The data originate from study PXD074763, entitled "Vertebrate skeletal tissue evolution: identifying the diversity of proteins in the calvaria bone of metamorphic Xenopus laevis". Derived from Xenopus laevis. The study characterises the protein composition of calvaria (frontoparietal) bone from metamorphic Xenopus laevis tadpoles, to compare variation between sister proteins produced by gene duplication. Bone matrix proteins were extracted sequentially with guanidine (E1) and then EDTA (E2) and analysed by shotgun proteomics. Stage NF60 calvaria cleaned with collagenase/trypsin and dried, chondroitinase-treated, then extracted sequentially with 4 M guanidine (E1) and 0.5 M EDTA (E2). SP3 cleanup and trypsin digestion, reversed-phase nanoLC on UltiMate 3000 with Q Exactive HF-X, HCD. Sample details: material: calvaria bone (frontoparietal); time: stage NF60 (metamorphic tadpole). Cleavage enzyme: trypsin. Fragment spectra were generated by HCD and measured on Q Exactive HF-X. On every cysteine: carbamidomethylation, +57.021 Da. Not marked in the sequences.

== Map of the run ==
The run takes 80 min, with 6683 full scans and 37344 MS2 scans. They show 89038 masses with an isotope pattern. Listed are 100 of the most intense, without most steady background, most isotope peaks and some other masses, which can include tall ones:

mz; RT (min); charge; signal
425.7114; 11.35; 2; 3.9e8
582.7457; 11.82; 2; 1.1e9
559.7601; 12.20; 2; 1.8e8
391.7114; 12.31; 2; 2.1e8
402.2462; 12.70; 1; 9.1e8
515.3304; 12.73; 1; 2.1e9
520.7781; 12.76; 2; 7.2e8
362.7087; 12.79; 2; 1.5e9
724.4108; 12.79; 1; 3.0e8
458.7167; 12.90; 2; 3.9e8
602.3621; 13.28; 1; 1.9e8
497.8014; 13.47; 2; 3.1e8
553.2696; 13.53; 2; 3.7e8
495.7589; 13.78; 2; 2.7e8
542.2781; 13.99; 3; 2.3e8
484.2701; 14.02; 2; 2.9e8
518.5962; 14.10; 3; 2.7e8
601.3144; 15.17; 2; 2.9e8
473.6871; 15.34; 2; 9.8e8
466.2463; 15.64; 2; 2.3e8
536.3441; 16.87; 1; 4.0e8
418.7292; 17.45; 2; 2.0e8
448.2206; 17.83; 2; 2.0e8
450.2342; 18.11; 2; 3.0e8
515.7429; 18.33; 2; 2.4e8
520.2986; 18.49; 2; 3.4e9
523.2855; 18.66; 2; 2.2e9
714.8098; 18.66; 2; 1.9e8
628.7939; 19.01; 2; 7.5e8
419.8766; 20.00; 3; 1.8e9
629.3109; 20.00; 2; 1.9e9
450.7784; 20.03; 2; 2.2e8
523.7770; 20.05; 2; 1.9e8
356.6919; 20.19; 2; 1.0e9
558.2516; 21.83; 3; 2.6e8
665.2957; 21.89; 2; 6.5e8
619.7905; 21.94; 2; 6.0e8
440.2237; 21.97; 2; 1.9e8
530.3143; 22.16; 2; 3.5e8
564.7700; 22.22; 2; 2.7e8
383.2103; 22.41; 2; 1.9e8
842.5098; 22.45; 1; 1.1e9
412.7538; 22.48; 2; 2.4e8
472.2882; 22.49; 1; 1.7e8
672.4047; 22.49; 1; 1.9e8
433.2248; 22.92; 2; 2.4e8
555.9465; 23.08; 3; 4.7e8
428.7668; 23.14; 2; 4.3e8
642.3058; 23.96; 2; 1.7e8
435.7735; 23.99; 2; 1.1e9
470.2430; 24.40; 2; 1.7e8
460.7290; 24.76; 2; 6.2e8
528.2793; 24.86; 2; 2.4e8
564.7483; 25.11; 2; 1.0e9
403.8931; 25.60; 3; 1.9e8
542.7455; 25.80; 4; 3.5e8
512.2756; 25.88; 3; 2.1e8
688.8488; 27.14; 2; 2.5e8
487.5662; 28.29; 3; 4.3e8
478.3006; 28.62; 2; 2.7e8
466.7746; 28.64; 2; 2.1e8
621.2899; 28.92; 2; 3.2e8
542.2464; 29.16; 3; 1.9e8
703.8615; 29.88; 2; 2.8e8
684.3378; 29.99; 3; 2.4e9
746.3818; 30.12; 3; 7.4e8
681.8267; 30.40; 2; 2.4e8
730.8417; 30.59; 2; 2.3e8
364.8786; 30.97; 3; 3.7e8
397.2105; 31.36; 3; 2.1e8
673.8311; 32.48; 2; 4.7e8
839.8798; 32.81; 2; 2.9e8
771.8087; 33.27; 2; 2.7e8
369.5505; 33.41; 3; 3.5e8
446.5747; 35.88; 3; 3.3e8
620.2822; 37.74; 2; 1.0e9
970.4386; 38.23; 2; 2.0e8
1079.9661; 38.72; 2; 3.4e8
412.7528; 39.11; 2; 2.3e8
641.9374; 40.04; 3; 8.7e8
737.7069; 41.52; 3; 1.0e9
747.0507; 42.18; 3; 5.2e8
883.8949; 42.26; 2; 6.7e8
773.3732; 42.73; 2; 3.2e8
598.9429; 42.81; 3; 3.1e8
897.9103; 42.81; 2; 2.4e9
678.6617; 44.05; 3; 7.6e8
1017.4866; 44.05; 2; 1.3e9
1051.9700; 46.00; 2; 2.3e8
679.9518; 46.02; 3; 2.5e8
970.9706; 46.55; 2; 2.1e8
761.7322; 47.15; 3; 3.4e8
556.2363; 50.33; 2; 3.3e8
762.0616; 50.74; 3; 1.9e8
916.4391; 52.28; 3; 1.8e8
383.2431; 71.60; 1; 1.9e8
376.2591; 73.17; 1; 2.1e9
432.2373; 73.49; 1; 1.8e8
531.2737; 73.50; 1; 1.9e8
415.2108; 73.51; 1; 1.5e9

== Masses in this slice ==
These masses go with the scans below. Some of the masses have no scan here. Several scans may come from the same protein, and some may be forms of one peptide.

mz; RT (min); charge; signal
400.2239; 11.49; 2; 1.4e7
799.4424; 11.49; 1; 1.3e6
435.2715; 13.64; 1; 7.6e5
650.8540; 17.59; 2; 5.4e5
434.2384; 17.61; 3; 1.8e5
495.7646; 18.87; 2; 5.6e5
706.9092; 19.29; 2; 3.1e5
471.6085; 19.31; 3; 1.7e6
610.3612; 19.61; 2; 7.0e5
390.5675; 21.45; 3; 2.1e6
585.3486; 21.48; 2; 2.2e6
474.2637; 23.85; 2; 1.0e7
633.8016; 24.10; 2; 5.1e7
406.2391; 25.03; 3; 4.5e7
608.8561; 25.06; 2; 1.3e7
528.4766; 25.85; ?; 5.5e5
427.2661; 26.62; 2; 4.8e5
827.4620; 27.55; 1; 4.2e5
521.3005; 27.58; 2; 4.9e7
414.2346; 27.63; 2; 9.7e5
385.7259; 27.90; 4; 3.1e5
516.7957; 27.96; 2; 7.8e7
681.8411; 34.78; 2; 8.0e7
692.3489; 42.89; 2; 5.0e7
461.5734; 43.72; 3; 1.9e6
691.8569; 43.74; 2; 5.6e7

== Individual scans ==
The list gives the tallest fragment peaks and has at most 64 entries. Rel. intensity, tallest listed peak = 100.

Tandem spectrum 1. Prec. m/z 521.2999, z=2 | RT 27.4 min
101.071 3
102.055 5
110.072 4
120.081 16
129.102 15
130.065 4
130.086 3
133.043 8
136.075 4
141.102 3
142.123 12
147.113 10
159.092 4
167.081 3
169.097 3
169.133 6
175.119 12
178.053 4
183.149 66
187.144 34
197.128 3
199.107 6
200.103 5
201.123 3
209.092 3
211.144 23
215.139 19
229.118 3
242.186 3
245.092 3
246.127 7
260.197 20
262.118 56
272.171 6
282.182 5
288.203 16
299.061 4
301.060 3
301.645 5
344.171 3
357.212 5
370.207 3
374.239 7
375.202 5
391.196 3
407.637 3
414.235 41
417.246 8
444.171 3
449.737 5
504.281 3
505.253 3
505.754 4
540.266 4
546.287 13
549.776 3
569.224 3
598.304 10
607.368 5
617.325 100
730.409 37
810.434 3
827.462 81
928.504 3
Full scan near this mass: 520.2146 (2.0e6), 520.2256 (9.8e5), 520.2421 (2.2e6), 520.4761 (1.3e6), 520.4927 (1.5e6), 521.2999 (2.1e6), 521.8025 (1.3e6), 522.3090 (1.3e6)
Ion assignments:
m/z 617.325: y5
m/z 827.462: y7
m/z 183.149: int. PI-CO
m/z 414.235: y7^2
m/z 730.409: y6
m/z 187.144: a2
m/z 211.144: int. PI
m/z 215.139: b2
m/z 288.203: y2
m/z 546.287: y4
m/z 175.119: y1
m/z 417.246: y3
m/z 199.107: int. TP
m/z 282.182: int. PIA
m/z 102.055: imm E
m/z 540.266: int. PIAEE
m/z 810.434: y7-NH3
m/z 197.128: b2-H2O
m/z 928.504: y8
Hits:
1. ITPIAEEIR (prob. 99%)

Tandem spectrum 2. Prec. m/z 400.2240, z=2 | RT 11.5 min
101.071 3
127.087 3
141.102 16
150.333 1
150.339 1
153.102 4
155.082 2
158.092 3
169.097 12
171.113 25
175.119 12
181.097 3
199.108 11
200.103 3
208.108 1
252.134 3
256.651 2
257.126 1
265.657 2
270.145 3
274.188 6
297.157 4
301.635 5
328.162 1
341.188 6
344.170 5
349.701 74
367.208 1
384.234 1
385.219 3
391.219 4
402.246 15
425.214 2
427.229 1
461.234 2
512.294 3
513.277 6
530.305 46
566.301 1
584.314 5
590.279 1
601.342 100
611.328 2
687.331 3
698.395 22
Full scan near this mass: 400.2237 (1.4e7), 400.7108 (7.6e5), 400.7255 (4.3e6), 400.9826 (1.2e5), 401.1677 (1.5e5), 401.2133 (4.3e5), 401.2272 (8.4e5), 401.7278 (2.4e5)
Ion assignments:
m/z 601.342: y5
m/z 349.701: y6^2
m/z 530.305: y4
m/z 171.113: a2
m/z 698.395: y6
m/z 141.102: int. PA-CO
m/z 402.246: y3
m/z 175.119: y1
m/z 169.097: int. PA
m/z 199.108: b2
m/z 513.277: y4-NH3
m/z 341.188: y6-NH3^2
m/z 274.188: y2
m/z 584.314: y5-NH3
m/z 391.219: prec-H2O^2
m/z 297.157: int. PAQ
m/z 252.134: b3-H2O
m/z 181.097: b2-H2O
m/z 270.145: b3
m/z 512.294: y4-H2O
m/z 158.092: y1-NH3
m/z 101.071: imm Q
m/z 200.103: int. AQ
m/z 385.219: y3-NH3
m/z 425.214: int. PAQQ
m/z 265.657: y4^2
m/z 328.162: int. AQQ
m/z 427.229: int. AQQV
m/z 257.126: int. QQ
m/z 384.234: y3-H2O
Hits:
1. TPAQQVR (prob. 99%)

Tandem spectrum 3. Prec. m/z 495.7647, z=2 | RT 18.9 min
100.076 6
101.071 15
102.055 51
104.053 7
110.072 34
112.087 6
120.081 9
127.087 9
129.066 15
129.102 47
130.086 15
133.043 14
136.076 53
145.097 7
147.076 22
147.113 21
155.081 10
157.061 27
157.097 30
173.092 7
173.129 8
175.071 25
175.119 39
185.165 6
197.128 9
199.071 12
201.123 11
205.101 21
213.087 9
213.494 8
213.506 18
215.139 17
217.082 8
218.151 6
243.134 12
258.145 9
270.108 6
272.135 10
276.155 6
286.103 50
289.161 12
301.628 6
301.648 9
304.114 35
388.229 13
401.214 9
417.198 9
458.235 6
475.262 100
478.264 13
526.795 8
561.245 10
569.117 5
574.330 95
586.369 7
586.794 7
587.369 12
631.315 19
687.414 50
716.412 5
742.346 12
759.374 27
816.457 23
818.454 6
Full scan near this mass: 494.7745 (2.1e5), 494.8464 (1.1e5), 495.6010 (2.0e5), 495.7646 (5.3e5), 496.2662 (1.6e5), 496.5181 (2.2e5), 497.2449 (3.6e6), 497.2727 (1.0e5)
Ion assignments:
m/z 475.262: y4
m/z 574.330: y5
m/z 102.055: imm E
m/z 687.414: y6
m/z 286.103: b3-H2O
m/z 175.119: y1
m/z 304.114: b3
m/z 157.061: b2-H2O
m/z 175.071: b2
m/z 816.457: y7
m/z 147.076: a2
m/z 215.139: int. EL-CO
m/z 388.229: y3
m/z 289.161: y2
m/z 199.071: int. SE-H2O
m/z 243.134: int. EL
m/z 272.135: y2-NH3
m/z 417.198: b4
m/z 217.082: int. SE
m/z 458.235: y4-NH3
m/z 112.087: imm R-NH3
Hits:
1. SSELVSVNR (prob. 99%)

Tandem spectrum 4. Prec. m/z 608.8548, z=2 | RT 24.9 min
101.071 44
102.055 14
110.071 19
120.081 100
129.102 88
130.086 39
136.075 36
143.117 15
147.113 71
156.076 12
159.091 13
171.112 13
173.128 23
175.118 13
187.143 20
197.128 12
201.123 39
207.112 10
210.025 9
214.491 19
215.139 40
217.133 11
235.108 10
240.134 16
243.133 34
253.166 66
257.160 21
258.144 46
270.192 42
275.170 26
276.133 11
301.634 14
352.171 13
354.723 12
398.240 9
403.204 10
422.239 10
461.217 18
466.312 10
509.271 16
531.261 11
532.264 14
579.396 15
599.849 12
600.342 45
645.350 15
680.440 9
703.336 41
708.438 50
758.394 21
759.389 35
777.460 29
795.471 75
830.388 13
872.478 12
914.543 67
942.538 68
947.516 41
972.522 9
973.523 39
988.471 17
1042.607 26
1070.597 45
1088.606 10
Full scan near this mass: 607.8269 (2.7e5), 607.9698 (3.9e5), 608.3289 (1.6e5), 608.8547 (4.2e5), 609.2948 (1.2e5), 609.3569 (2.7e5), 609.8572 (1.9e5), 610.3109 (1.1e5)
Ion assignments:
m/z 120.081: imm F
m/z 129.102: y1-H2O
m/z 795.471: b7
m/z 147.113: y1
m/z 942.538: b8
m/z 914.543: a8
m/z 253.166: b2-NH3
m/z 708.438: b6
m/z 258.144: y2-NH3
m/z 1070.597: b9
m/z 600.342: prec-NH3^2
m/z 101.071: imm Q
m/z 270.192: b2
m/z 947.516: y8
m/z 215.139: int. LE-CO
m/z 130.086: y1-NH3
m/z 243.133: int. LE
m/z 777.460: b7-H2O
m/z 1042.607: a9
m/z 275.170: y2
m/z 257.160: y2-H2O
m/z 509.271: y4
m/z 579.396: b5
m/z 102.055: imm E
m/z 599.849: prec-H2O^2
m/z 354.723: b6^2
m/z 197.128: int. PV
m/z 276.133: int. FQ
m/z 235.108: int. SF
m/z 422.239: y3
m/z 207.112: int. SF-CO
m/z 466.312: b4
m/z 398.240: b7^2
m/z 680.440: a6
Hits:
1. IRPVLESFQK (prob. 99%)

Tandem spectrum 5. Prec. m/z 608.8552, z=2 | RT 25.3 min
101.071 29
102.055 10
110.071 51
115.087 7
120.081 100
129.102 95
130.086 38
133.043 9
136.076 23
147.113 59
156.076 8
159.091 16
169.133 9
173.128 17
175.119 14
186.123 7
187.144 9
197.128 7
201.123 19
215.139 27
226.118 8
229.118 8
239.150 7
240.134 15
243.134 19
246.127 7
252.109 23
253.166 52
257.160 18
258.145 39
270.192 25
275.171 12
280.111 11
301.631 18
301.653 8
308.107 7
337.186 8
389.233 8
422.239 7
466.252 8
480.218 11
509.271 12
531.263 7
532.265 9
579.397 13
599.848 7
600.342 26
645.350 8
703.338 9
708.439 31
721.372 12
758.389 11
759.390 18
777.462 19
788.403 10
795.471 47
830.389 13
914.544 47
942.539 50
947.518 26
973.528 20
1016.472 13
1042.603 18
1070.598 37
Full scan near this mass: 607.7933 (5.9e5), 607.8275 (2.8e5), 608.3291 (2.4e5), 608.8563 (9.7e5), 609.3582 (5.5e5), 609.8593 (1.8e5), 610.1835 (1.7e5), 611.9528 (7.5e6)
Same precursor as scan 4 and at about the same time. Shared peaks include scan 4's b7, b8, b9, y1, y2, y3, y4 and y8.
Ion assignments:
m/z 120.081: imm F
m/z 129.102: y1-H2O
m/z 147.113: y1
m/z 253.166: b2-NH3
m/z 942.539: b8
m/z 914.544: a8
m/z 795.471: b7
m/z 258.145: y2-NH3
m/z 130.086: y1-NH3
m/z 1070.598: b9
m/z 708.439: b6
m/z 101.071: imm Q
m/z 215.139: int. LE-CO
m/z 600.342: prec-NH3^2
m/z 947.518: y8
m/z 270.192: b2
m/z 243.134: int. LE
m/z 777.462: b7-H2O
m/z 257.160: y2-H2O
m/z 1042.603: a9
m/z 579.397: b5
m/z 275.171: y2
m/z 509.271: y4
m/z 102.055: imm E
m/z 169.133: int. PV-CO
m/z 389.233: b7-H2O^2
m/z 422.239: y3
m/z 599.848: prec-H2O^2
m/z 197.128: int. PV
Hits:
1. IRPVLESFQK (prob. 99%)

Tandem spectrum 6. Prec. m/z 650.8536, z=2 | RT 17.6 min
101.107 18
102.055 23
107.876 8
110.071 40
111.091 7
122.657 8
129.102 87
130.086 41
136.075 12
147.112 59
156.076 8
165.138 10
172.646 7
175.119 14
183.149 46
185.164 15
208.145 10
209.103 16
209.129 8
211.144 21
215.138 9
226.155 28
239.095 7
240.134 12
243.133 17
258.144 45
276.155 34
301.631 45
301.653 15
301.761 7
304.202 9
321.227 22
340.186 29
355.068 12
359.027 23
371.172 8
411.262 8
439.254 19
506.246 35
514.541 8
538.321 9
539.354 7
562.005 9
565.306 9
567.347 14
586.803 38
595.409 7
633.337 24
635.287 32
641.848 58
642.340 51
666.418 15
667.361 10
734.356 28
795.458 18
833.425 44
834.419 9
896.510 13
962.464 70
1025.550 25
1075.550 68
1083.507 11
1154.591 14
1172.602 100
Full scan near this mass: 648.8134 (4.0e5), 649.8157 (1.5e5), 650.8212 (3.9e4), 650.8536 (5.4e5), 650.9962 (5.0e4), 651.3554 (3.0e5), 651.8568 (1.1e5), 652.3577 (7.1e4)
Ion assignments:
m/z 1172.602: y10
m/z 129.102: y1-H2O
m/z 962.464: y8
m/z 1075.550: y9
m/z 147.112: y1
m/z 641.848: prec-H2O^2
m/z 642.340: prec-NH3^2
m/z 183.149: int. PL-CO
m/z 258.144: y2-H2O
m/z 833.425: y7
m/z 130.086: y1-NH3
m/z 586.803: y10^2
m/z 506.246: y4
m/z 276.155: y2
m/z 635.287: y5
m/z 340.186: int. PLE
m/z 226.155: b2
m/z 734.356: y6
m/z 1025.550: b9
m/z 102.055: imm E
m/z 321.227: b3-H2O
m/z 211.144: int. PL
m/z 439.254: int. PLEV
m/z 795.458: b7
m/z 101.107: a1
m/z 243.133: int. LE
m/z 666.418: b6
m/z 567.347: b5
m/z 1154.591: b10
m/z 896.510: b8
m/z 667.361: int. PLEVVE
m/z 208.145: b2-H2O
m/z 215.138: int. LE-CO
m/z 538.321: int. PLEVV
m/z 209.129: b2-NH3
m/z 539.354: a5
Hits:
1. KPLEVVETEEK (prob. 99%)

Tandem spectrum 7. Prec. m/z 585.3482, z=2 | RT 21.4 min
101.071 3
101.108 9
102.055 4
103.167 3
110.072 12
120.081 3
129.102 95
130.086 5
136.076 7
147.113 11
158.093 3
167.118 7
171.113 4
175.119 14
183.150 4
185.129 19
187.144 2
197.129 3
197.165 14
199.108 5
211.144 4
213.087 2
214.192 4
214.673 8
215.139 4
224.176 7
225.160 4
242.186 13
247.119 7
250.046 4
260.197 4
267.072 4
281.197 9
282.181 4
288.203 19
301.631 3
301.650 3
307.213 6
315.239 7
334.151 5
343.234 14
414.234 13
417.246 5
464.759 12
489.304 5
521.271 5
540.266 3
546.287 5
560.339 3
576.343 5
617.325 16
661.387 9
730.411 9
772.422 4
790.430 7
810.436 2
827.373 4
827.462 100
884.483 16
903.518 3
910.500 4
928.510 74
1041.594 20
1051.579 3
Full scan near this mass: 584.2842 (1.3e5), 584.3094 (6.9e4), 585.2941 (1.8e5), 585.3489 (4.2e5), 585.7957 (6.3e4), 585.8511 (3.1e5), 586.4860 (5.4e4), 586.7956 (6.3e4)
Relative to scan 1, the neutral mass is about 128.10 Da heavier. Recurring here: scan 1's y2, y3, y4, y5, y6, y7, y7^2 and y8. Shifted by that mass: scan 1's b2 to 343.234 (b3 here).
Ion assignments:
m/z 827.462: y7
m/z 928.510: y8
m/z 1041.594: y9
m/z 185.129: int. IA
m/z 288.203: y2
m/z 617.325: y5
m/z 175.119: y1
m/z 343.234: b3
m/z 414.234: y7^2
m/z 242.186: b2
m/z 464.759: y8^2
m/z 101.108: a1
m/z 730.411: y6
m/z 315.239: a3
m/z 224.176: b2-H2O
m/z 199.108: int. TP
m/z 417.246: y3
m/z 546.287: y4
m/z 576.343: prec-H2O^2
m/z 171.113: int. TP-CO
m/z 225.160: b2-NH3
m/z 910.500: y8-H2O
m/z 211.144: int. PI
m/z 282.181: int. PIA
m/z 102.055: imm E
m/z 214.192: a2
m/z 215.139: int. IT
m/z 183.150: int. PI-CO
m/z 540.266: int. PIAEE
m/z 197.129: int. IT-H2O
m/z 158.093: y1-NH3
m/z 810.436: y7-NH3
m/z 187.144: int. IT-CO
Hits:
1. KITPIAEEIR (prob. 99%)

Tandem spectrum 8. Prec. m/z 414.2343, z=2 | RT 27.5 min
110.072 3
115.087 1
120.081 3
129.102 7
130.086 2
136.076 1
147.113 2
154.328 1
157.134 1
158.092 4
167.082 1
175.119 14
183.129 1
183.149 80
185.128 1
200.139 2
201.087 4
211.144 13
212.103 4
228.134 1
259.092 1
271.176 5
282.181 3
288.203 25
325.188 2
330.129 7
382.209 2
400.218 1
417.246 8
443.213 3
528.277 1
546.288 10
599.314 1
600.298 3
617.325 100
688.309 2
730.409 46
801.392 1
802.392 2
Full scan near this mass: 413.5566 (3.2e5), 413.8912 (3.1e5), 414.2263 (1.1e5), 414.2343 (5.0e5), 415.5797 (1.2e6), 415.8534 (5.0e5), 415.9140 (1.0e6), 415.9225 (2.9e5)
Against scan 1, this peptide measures about 214.13 Da lighter. Recurring here: that scan's y1, y2, y3, y4, y5 and y6.
Ion assignments:
m/z 617.325: y5
m/z 183.149: a2
m/z 730.409: y6
m/z 288.203: y2
m/z 175.119: y1
m/z 211.144: b2
m/z 546.288: y4
m/z 417.246: y3
m/z 330.129: int. AEE
m/z 271.176: y2-NH3
m/z 201.087: int. AE
m/z 158.092: y1-NH3
m/z 282.181: b3
m/z 600.298: y5-NH3
m/z 443.213: int. IAEE
m/z 528.277: y4-H2O
m/z 259.092: int. EE
m/z 599.314: y5-H2O
m/z 400.218: y3-NH3
m/z 185.128: int. IA
m/z 157.134: int. IA-CO
Hits:
1. PIAEEIR (prob. 99%)

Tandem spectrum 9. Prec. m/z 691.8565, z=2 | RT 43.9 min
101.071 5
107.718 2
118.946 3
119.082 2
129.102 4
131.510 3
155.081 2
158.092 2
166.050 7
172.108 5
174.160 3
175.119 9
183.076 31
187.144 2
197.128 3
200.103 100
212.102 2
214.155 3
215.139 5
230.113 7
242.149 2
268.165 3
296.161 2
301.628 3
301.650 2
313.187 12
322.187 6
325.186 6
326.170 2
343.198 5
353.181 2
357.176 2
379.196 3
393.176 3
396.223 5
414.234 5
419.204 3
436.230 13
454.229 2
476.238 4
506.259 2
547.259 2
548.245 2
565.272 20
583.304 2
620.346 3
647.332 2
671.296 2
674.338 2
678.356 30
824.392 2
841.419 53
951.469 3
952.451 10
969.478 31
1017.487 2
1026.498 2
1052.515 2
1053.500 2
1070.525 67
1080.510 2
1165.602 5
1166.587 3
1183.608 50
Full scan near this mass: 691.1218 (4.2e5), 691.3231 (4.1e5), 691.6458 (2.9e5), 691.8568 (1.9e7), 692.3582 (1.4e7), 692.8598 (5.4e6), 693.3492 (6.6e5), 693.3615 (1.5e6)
Ion assignments:
m/z 200.103: b2
m/z 1070.525: y8
m/z 841.419: y6
m/z 1183.608: y9
m/z 969.478: y7
m/z 183.076: b2-NH3
m/z 678.356: y5
m/z 565.272: y4
m/z 436.230: y3
m/z 313.187: b3
m/z 952.451: y7-NH3
m/z 175.119: y1
m/z 230.113: int. TQ
m/z 322.187: y2
m/z 325.186: int. QLT-H2O
m/z 101.071: imm Q
m/z 414.234: b4
m/z 215.139: int. LT
m/z 172.108: a2
m/z 1165.602: y9-H2O
m/z 343.198: int. QLT
m/z 396.223: b4-H2O
m/z 476.238: y7-H2O^2
m/z 951.469: y7-H2O
m/z 393.176: int. TQY
m/z 1166.587: y9-NH3
m/z 197.128: int. LT-H2O
m/z 419.204: y3-NH3
m/z 214.155: int. QL-CO
m/z 506.259: int. LTQY
m/z 547.259: y4-H2O
m/z 212.102: int. TQ-H2O
m/z 1053.500: y8-NH3
m/z 824.392: y6-NH3
m/z 548.245: y4-NH3
m/z 1052.515: y8-H2O
m/z 647.332: y10-H2O^2
m/z 158.092: y1-NH3
m/z 187.144: int. LT-CO
m/z 296.161: b3-NH3
m/z 583.304: y9-H2O^2
m/z 242.149: int. QL
m/z 357.176: int. IEN
Hits:
1. AQLTQYIENFR (prob. 99%)

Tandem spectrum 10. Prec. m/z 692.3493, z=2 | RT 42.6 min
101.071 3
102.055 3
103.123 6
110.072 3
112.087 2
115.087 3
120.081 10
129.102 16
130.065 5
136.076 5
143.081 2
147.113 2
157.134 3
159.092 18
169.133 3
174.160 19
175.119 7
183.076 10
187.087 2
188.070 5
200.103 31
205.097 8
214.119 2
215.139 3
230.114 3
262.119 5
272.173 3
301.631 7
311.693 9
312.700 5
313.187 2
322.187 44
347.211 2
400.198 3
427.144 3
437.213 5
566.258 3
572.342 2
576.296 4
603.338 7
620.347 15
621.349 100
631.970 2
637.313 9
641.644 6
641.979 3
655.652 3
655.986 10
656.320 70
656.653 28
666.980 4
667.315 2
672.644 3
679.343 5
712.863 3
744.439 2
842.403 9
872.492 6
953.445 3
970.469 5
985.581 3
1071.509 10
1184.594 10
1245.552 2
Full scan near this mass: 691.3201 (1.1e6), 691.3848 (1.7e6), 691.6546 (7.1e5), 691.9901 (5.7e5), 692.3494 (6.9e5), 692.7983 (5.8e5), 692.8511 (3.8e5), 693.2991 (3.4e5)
Compared with scan 9, this peptide measures about 0.99 Da heavier. Shared peaks include that scan's b2, b3, y1 and y2. Shifted by that mass: that scan's y3 to 437.213, y4 to 566.258, y5 to 679.343, y6 to 842.403, y7 to 970.469.
Ion assignments:
m/z 322.187: y2
m/z 200.103: b2
m/z 1071.509: y8
m/z 183.076: b2-NH3
m/z 1184.594: y9
m/z 120.081: imm F
m/z 842.403: y6
m/z 175.119: y1
m/z 437.213: y3
m/z 136.076: imm Y
m/z 679.343: y5
m/z 970.469: y7
m/z 953.445: y7-NH3
m/z 566.258: y4
m/z 102.055: imm E
m/z 101.071: imm Q
m/z 112.087: imm R-NH3
m/z 313.187: b3
Hits:
1. AQLTQYIEN[Deamidated]FR (prob. 99%)

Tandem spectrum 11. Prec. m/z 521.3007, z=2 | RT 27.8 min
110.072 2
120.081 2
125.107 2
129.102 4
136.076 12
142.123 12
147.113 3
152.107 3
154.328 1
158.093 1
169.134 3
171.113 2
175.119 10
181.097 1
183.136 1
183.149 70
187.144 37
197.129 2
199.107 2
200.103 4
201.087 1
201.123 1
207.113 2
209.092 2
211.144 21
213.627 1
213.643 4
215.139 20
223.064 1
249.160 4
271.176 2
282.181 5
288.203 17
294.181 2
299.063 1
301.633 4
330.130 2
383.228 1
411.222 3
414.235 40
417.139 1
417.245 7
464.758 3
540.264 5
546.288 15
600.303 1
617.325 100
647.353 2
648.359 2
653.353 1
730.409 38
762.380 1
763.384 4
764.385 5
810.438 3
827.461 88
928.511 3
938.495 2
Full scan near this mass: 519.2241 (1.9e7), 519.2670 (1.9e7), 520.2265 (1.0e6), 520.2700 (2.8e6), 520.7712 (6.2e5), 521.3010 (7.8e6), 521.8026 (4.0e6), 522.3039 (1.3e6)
Same precursor as scan 1 and at about the same time. Shared peaks include that scan's y2, y3, y4, y5, y6, y7, y7^2 and y8.
Ion assignments:
m/z 617.325: y5
m/z 827.461: y7
m/z 183.149: int. PI-CO
m/z 414.235: y7^2
m/z 730.409: y6
m/z 187.144: a2
m/z 211.144: int. PI
m/z 215.139: b2
m/z 288.203: y2
m/z 546.288: y4
m/z 175.119: y1
m/z 417.245: y3
m/z 282.181: int. PIA
m/z 540.264: int. PIAEE
m/z 810.438: y7-NH3
m/z 411.222: int. PIAE
m/z 928.511: y8
m/z 464.758: y8^2
m/z 199.107: int. TP
m/z 271.176: y2-NH3
m/z 330.130: int. AEE
m/z 294.181: b3-H2O
m/z 171.113: int. TP-CO
m/z 197.129: b2-H2O
m/z 201.087: int. AE
m/z 181.097: int. TP-H2O
m/z 600.303: y5-NH3
m/z 653.353: int. PIAEEI
m/z 383.228: int. TPIA
m/z 158.093: y1-NH3
Hits:
1. ITPIAEEIR (prob. 99%)

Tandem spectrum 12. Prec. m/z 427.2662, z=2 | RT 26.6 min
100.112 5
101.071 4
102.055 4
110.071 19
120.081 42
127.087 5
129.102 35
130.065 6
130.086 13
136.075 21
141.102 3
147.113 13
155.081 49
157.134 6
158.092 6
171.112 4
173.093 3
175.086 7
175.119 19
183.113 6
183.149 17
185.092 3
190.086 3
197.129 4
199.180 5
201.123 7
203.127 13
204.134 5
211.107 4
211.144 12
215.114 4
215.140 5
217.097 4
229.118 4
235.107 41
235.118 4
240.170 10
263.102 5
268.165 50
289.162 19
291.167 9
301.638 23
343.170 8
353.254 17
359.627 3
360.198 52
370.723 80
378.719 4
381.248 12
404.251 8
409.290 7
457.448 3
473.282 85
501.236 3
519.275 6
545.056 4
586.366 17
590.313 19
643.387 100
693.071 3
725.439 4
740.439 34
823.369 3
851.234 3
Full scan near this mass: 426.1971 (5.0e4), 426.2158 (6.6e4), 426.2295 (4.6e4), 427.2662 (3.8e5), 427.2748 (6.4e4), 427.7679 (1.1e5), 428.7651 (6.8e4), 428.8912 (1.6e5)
Ion assignments:
m/z 643.387: y7
m/z 473.282: y5
m/z 370.723: y8^2
m/z 360.198: y4
m/z 268.165: b3
m/z 155.081: int. PG
m/z 740.439: y8
m/z 175.119: y1
m/z 289.162: y3
m/z 183.149: a2
m/z 353.254: a4
m/z 586.366: y6
m/z 381.248: b4
m/z 211.144: b2
m/z 240.170: a3
m/z 343.170: y4-NH3
m/z 158.092: y1-NH3
m/z 127.087: int. PG-CO
m/z 215.114: y2-NH3
m/z 171.112: int. GI
Hits:
1. LPGIIAGGR (prob. 99%)

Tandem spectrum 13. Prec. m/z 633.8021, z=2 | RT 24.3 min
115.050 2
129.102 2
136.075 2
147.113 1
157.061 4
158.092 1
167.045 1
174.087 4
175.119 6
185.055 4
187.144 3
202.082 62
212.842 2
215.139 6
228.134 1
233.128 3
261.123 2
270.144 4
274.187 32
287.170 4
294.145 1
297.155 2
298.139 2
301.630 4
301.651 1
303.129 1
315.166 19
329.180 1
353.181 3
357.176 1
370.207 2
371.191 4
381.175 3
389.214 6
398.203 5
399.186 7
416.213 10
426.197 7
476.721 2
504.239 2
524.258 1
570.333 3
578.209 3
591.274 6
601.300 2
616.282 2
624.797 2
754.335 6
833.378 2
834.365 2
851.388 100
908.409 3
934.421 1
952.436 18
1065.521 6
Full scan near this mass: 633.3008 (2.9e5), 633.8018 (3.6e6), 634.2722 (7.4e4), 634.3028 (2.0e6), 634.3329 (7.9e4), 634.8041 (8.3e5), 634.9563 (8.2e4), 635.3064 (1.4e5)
Ion assignments:
m/z 851.388: y7
m/z 202.082: b2
m/z 274.187: y2
m/z 315.166: b3
m/z 952.436: y8
m/z 416.213: b4
m/z 399.186: b4-NH3
m/z 426.197: y7^2
m/z 754.335: y6
m/z 215.139: int. LT
m/z 175.119: y1
m/z 1065.521: y9
m/z 389.214: y3
m/z 591.274: y5
m/z 398.203: b4-H2O
m/z 185.055: b2-NH3
m/z 174.087: a2
m/z 287.170: a3
m/z 187.144: int. LT-CO
m/z 233.128: int. PY-CO
m/z 578.209: int. PYSDD
m/z 833.378: y7-H2O
m/z 298.139: b3-NH3
m/z 834.365: y7-NH3
m/z 297.155: b3-H2O
m/z 624.797: prec-H2O^2
m/z 136.075: imm Y
m/z 476.721: y8^2
m/z 504.239: y4
m/z 261.123: int. PY
m/z 228.134: int. NL
m/z 934.421: y8-H2O
m/z 158.092: y1-NH3
m/z 524.258: y9-H2O^2
m/z 329.180: int. NLT
Hits:
1. SNLTPYSDDVR (prob. 99%)

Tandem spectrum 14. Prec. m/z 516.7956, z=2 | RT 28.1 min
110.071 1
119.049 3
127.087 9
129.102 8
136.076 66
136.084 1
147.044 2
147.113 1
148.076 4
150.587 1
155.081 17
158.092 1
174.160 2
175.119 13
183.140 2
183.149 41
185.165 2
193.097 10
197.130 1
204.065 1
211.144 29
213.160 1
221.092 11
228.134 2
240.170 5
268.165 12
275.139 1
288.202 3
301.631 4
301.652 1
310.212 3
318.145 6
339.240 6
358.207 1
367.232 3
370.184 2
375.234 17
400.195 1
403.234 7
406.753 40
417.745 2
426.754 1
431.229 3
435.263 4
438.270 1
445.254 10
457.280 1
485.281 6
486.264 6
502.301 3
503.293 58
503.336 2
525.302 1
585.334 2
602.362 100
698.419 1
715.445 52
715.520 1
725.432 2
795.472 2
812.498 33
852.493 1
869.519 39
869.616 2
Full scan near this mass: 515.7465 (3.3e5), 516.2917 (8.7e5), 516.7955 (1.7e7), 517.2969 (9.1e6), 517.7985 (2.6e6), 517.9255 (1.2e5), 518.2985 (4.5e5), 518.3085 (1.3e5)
Ion assignments:
m/z 602.362: y5
m/z 136.076: imm Y
m/z 503.293: y4
m/z 715.445: y6
m/z 183.149: int. PL-CO
m/z 406.753: y7^2
m/z 869.519: y8
m/z 812.498: y7
m/z 211.144: int. PL
m/z 155.081: int. GP
m/z 375.234: y3
m/z 175.119: y1
m/z 268.165: int. GPL
m/z 221.092: b2
m/z 193.097: a2
m/z 127.087: int. GP-CO
m/z 403.234: a4
m/z 318.145: b3
m/z 486.264: y4-NH3
m/z 485.281: y4-H2O
m/z 435.263: y8^2
m/z 310.212: int. PLV
m/z 288.202: y2
m/z 367.232: int. GPLV
m/z 431.229: b4
m/z 585.334: y5-NH3
m/z 228.134: int. VQ
m/z 185.165: int. LV-CO
m/z 795.472: y7-NH3
m/z 426.754: y8-NH3^2
m/z 525.302: int. PLVQS
m/z 852.493: y8-NH3
m/z 358.207: y3-NH3
m/z 213.160: int. LV
m/z 438.270: int. PLVQ
m/z 698.419: y6-NH3
m/z 158.092: y1-NH3
Hits:
1. YGPLVQSIR (prob. 99%)

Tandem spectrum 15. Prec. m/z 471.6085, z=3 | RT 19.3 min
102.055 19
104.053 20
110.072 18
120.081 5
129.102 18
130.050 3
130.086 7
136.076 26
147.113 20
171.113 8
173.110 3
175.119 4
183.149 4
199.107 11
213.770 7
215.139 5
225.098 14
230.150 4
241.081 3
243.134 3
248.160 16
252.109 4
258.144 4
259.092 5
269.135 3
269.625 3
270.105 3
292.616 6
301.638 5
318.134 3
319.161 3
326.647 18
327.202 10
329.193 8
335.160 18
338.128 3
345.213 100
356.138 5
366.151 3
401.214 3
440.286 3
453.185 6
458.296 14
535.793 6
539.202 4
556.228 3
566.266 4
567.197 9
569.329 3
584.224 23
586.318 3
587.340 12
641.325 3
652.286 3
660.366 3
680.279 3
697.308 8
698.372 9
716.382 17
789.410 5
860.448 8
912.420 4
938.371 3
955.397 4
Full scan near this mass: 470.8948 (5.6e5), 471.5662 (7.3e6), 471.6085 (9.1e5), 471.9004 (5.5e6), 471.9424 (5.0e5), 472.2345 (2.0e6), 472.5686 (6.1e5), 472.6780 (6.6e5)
Relative to scan 7, the neutral mass is about 243.12 Da heavier. Moved by the same mass, divided by the ion's charge: that scan's y3 to 660.366 (y5 here), y4 to 789.410 (y6 here), y5 to 860.448 (y7 here), y7^2 to 535.793 (y9^2 here), y8^2 to 586.318 (y10^2 here).
Ion assignments:
m/z 147.113: y1
m/z 102.055: imm E
m/z 129.102: y1-H2O
m/z 860.448: y7
m/z 130.086: y1-NH3
m/z 535.793: y9^2
m/z 789.410: y6
m/z 660.366: y5
m/z 401.214: y3-NH3
m/z 586.318: y10^2
m/z 440.286: b4
Hits:
1. KITPIAEEIRDK (prob. 90%)
Likely interfering peptide: MSHNNLEEIPTK/3 at m/z 471.57, with y2 248.160, y3 345.213, b3 356.138, y4 458.296, b5 584.224, y5 587.340, b6 697.308, y6 716.382, b8 955.397

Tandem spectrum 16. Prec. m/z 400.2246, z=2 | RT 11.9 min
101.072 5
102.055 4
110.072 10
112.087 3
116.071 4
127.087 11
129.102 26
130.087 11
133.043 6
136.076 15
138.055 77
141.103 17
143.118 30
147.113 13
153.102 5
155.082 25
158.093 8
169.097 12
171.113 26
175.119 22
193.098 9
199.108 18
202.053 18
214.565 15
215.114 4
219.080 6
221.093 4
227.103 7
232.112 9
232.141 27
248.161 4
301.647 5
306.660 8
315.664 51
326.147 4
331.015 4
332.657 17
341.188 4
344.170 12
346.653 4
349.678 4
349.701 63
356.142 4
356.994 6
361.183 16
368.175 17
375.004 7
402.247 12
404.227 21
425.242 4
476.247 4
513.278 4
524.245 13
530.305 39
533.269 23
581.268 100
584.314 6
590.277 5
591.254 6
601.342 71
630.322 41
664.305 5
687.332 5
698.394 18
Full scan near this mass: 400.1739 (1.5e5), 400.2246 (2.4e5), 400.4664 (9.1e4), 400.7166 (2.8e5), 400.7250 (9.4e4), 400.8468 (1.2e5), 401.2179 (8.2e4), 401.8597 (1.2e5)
Same precursor as scan 2 and at about the same time. The peaks in common include scan 2's b2, y1, y3, y4, y5, y6 and y6^2.
Ion assignments:
m/z 601.342: y5
m/z 349.701: y6^2
m/z 530.305: y4
m/z 171.113: a2
m/z 175.119: y1
m/z 698.394: y6
m/z 199.108: b2
m/z 402.247: y3
m/z 158.093: y1-NH3
m/z 584.314: y5-NH3
m/z 101.072: imm Q
m/z 513.278: y4-NH3
m/z 341.188: y6-NH3^2
m/z 112.087: imm R-NH3
Hits:
1. TPAQQVR (prob. 98%)

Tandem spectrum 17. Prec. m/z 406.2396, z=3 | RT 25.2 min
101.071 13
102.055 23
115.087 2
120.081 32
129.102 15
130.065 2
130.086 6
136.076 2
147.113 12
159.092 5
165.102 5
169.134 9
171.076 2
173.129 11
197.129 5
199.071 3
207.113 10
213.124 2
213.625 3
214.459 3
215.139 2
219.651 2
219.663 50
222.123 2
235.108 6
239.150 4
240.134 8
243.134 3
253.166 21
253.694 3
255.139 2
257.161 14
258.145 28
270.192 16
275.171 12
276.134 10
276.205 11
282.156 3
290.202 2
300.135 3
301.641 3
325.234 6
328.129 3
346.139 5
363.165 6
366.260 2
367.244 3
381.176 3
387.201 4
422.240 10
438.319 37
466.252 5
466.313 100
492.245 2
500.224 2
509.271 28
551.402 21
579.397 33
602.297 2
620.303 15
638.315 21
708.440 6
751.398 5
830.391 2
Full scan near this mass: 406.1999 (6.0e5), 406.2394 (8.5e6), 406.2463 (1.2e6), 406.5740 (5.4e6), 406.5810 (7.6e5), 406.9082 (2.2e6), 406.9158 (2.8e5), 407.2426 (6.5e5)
The same neutral mass as scan 5, at another charge and at about the same time. Shared peaks include that scan's b2, b5, b6, y1, y2, y3 and y4.
Ion assignments:
m/z 466.313: b4
m/z 438.319: a4
m/z 579.397: b5
m/z 120.081: imm F
m/z 509.271: y4
m/z 258.145: y2-NH3
m/z 102.055: imm E
m/z 638.315: y5
m/z 551.402: a5
m/z 253.166: b2-NH3
m/z 270.192: b2
m/z 620.303: y5-H2O
m/z 129.102: y1-H2O
m/z 257.161: y2-H2O
m/z 101.071: imm Q
m/z 147.113: y1
m/z 275.171: y2
m/z 207.113: int. SF-CO
m/z 276.134: int. FQ
m/z 422.240: y3
m/z 169.134: int. PV-CO
m/z 130.086: y1-NH3
m/z 363.165: int. SFQ
m/z 708.440: b6
m/z 235.108: int. SF
m/z 751.398: y6
m/z 197.129: int. PV
m/z 243.134: int. LE
m/z 367.244: b3
m/z 492.245: y4-NH3
m/z 255.139: y4^2
m/z 215.139: int. LE-CO
m/z 290.202: b5^2
Hits:
1. IRPVLESFQK (prob. 99%)

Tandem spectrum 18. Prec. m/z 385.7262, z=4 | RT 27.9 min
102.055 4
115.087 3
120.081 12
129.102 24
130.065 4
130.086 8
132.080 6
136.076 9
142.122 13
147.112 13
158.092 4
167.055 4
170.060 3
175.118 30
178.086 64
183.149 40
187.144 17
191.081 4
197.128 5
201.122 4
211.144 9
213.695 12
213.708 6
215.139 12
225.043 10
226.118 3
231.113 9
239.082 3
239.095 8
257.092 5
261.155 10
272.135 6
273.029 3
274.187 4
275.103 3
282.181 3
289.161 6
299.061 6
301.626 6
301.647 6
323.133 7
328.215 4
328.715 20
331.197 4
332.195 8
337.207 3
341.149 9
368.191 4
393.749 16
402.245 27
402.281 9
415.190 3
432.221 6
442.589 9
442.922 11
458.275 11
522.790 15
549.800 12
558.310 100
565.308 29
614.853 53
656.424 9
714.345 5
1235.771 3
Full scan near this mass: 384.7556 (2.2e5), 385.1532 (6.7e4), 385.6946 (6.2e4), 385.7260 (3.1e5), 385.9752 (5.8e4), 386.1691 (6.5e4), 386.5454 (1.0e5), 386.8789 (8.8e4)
Ion assignments:
m/z 558.310: y9^2
m/z 614.853: y10^2
m/z 175.118: y1
m/z 187.144: a2
m/z 393.749: y6^2
m/z 522.790: y8^2
m/z 215.139: b2
m/z 549.800: y9-NH3^2
m/z 458.275: y7^2
m/z 442.922: y11^3 iso1
m/z 402.281: y3
m/z 442.589: y11^3
m/z 332.195: y11^4
m/z 197.128: b2-H2O
m/z 274.187: y2
m/z 102.055: imm E
m/z 158.092: y1-NH3
m/z 337.207: y5^2
m/z 282.181: int. PIA
Hits:
1. ITPIAEEIRDKVR (prob. 99%)

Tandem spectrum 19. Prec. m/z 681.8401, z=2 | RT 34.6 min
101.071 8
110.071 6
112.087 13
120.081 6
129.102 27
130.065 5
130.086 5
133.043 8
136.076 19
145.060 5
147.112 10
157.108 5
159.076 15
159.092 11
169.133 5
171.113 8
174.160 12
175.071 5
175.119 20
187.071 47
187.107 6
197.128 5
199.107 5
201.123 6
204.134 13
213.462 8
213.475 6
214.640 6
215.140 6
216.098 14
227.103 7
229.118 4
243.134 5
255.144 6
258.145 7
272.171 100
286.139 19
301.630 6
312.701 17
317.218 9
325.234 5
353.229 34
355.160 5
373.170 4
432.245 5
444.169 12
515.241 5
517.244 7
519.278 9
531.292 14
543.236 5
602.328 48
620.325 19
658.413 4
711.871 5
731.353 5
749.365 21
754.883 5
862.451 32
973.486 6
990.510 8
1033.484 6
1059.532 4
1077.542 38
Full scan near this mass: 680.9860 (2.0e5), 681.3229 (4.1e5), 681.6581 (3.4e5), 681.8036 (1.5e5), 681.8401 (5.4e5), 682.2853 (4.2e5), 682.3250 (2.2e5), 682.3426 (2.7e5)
Ion assignments:
m/z 187.071: b2
m/z 1077.542: y10
m/z 862.451: y8
m/z 129.102: y1-H2O
m/z 749.365: y7
m/z 286.139: b3
m/z 620.325: y6
m/z 159.076: a2
m/z 204.134: y2
m/z 147.112: y1
m/z 519.278: y5
m/z 317.218: y3
m/z 101.071: imm Q
m/z 990.510: y9
m/z 258.145: a3
m/z 187.107: y2-NH3
m/z 973.486: y9-NH3
m/z 432.245: y4
m/z 731.353: y7-H2O
m/z 355.160: b4-H2O
m/z 130.086: y1-NH3
m/z 1059.532: y10-H2O
m/z 373.170: b4
Hits:
1. DAVSQLETSDLGK (prob. 99%)

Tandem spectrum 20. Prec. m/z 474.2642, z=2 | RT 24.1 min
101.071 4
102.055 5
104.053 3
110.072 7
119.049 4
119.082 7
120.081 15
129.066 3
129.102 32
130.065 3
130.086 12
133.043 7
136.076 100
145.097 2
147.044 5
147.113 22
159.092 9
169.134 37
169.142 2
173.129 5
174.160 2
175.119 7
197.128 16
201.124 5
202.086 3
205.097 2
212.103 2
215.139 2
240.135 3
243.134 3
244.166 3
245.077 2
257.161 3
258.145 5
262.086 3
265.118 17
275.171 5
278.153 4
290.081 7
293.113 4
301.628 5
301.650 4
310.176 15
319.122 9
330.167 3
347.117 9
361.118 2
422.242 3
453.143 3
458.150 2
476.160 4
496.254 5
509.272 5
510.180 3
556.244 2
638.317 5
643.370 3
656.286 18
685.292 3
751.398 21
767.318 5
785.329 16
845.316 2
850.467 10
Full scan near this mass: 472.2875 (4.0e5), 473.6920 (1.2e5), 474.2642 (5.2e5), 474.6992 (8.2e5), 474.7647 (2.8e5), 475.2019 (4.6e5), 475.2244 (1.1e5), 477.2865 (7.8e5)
Against scan 4, the neutral mass is about 269.18 Da lighter. Recurring here: that scan's y1, y2, y3 and y4. Shifted by that mass: that scan's b4 to 197.128 (b2 here).
Ion assignments:
m/z 169.134: a2
m/z 129.102: y1-H2O
m/z 147.113: y1
m/z 751.398: y6
m/z 197.128: b2
m/z 120.081: imm F
m/z 130.086: y1-NH3
m/z 850.467: y7
m/z 638.317: y5
m/z 102.055: imm E
m/z 509.272: y4
m/z 275.171: y2
m/z 258.145: y2-NH3
m/z 101.071: imm Q
m/z 257.161: y2-H2O
m/z 422.242: y3
m/z 330.167: int. LES
Hits:
1. PVLESFQK (prob. 99%)

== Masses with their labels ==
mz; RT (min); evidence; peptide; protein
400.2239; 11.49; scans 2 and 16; TPAQQVR; apoa1.L
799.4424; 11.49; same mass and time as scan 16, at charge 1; TPAQQVR; apoa1.L
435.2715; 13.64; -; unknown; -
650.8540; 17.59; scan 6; KPLEVVETEEK; serpinc1.L
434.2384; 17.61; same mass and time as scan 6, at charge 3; KPLEVVETEEK; serpinc1.L
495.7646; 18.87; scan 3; SSELVSVNR; serpinc1.L
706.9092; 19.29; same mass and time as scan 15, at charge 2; KITPIAEEIRDK; apoa1.L
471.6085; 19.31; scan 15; KITPIAEEIRDK; apoa1.L
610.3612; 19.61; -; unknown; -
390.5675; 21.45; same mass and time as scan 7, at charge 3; KITPIAEEIR; apoa1.L
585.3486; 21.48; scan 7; KITPIAEEIR; apoa1.L
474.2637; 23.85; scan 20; PVLESFQK; apoa1.L
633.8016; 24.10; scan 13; SNLTPYSDDVR; apoa1.L
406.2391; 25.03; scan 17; IRPVLESFQK; apoa1.L
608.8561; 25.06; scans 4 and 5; IRPVLESFQK; apoa1.L
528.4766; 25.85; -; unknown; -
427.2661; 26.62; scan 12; LPGIIAGGR; serpinc1.L
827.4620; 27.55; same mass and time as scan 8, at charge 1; PIAEEIR; apoa1.L
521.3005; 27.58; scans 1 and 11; ITPIAEEIR; apoa1.L
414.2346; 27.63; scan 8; PIAEEIR; apoa1.L
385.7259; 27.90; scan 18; ITPIAEEIRDKVR; apoa1.L
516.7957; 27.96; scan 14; YGPLVQSIR; apoa1.L
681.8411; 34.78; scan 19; DAVSQLETSDLGK; apoa1.L
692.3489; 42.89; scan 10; AQLTQYIEN[Deamidated]FR; apoa1.L
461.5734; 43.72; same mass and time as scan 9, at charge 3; AQLTQYIENFR; apoa1.L
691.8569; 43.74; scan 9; AQLTQYIENFR; apoa1.L

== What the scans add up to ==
- Scans 1, 2, 4, 5, 7, 8, 9, 10, 11, 13, 14, 15, 16, 17, 18, 19 and 20: 12 peptides of Apolipoprotein A-I L homeolog precursor (apoa1.L, Q7ZYS5). These scans cover residues 29-35, 51-63, 113-122, 156-169, 177-187, 210-220 and 223-231 of its 260 residues.
- Scans 3, 6 and 12: 3 peptides of Antithrombin-III (serpinc1.L, Q8UVS0). These scans cover residues 42-52, 160-168 and 375-383 of its 456 residues.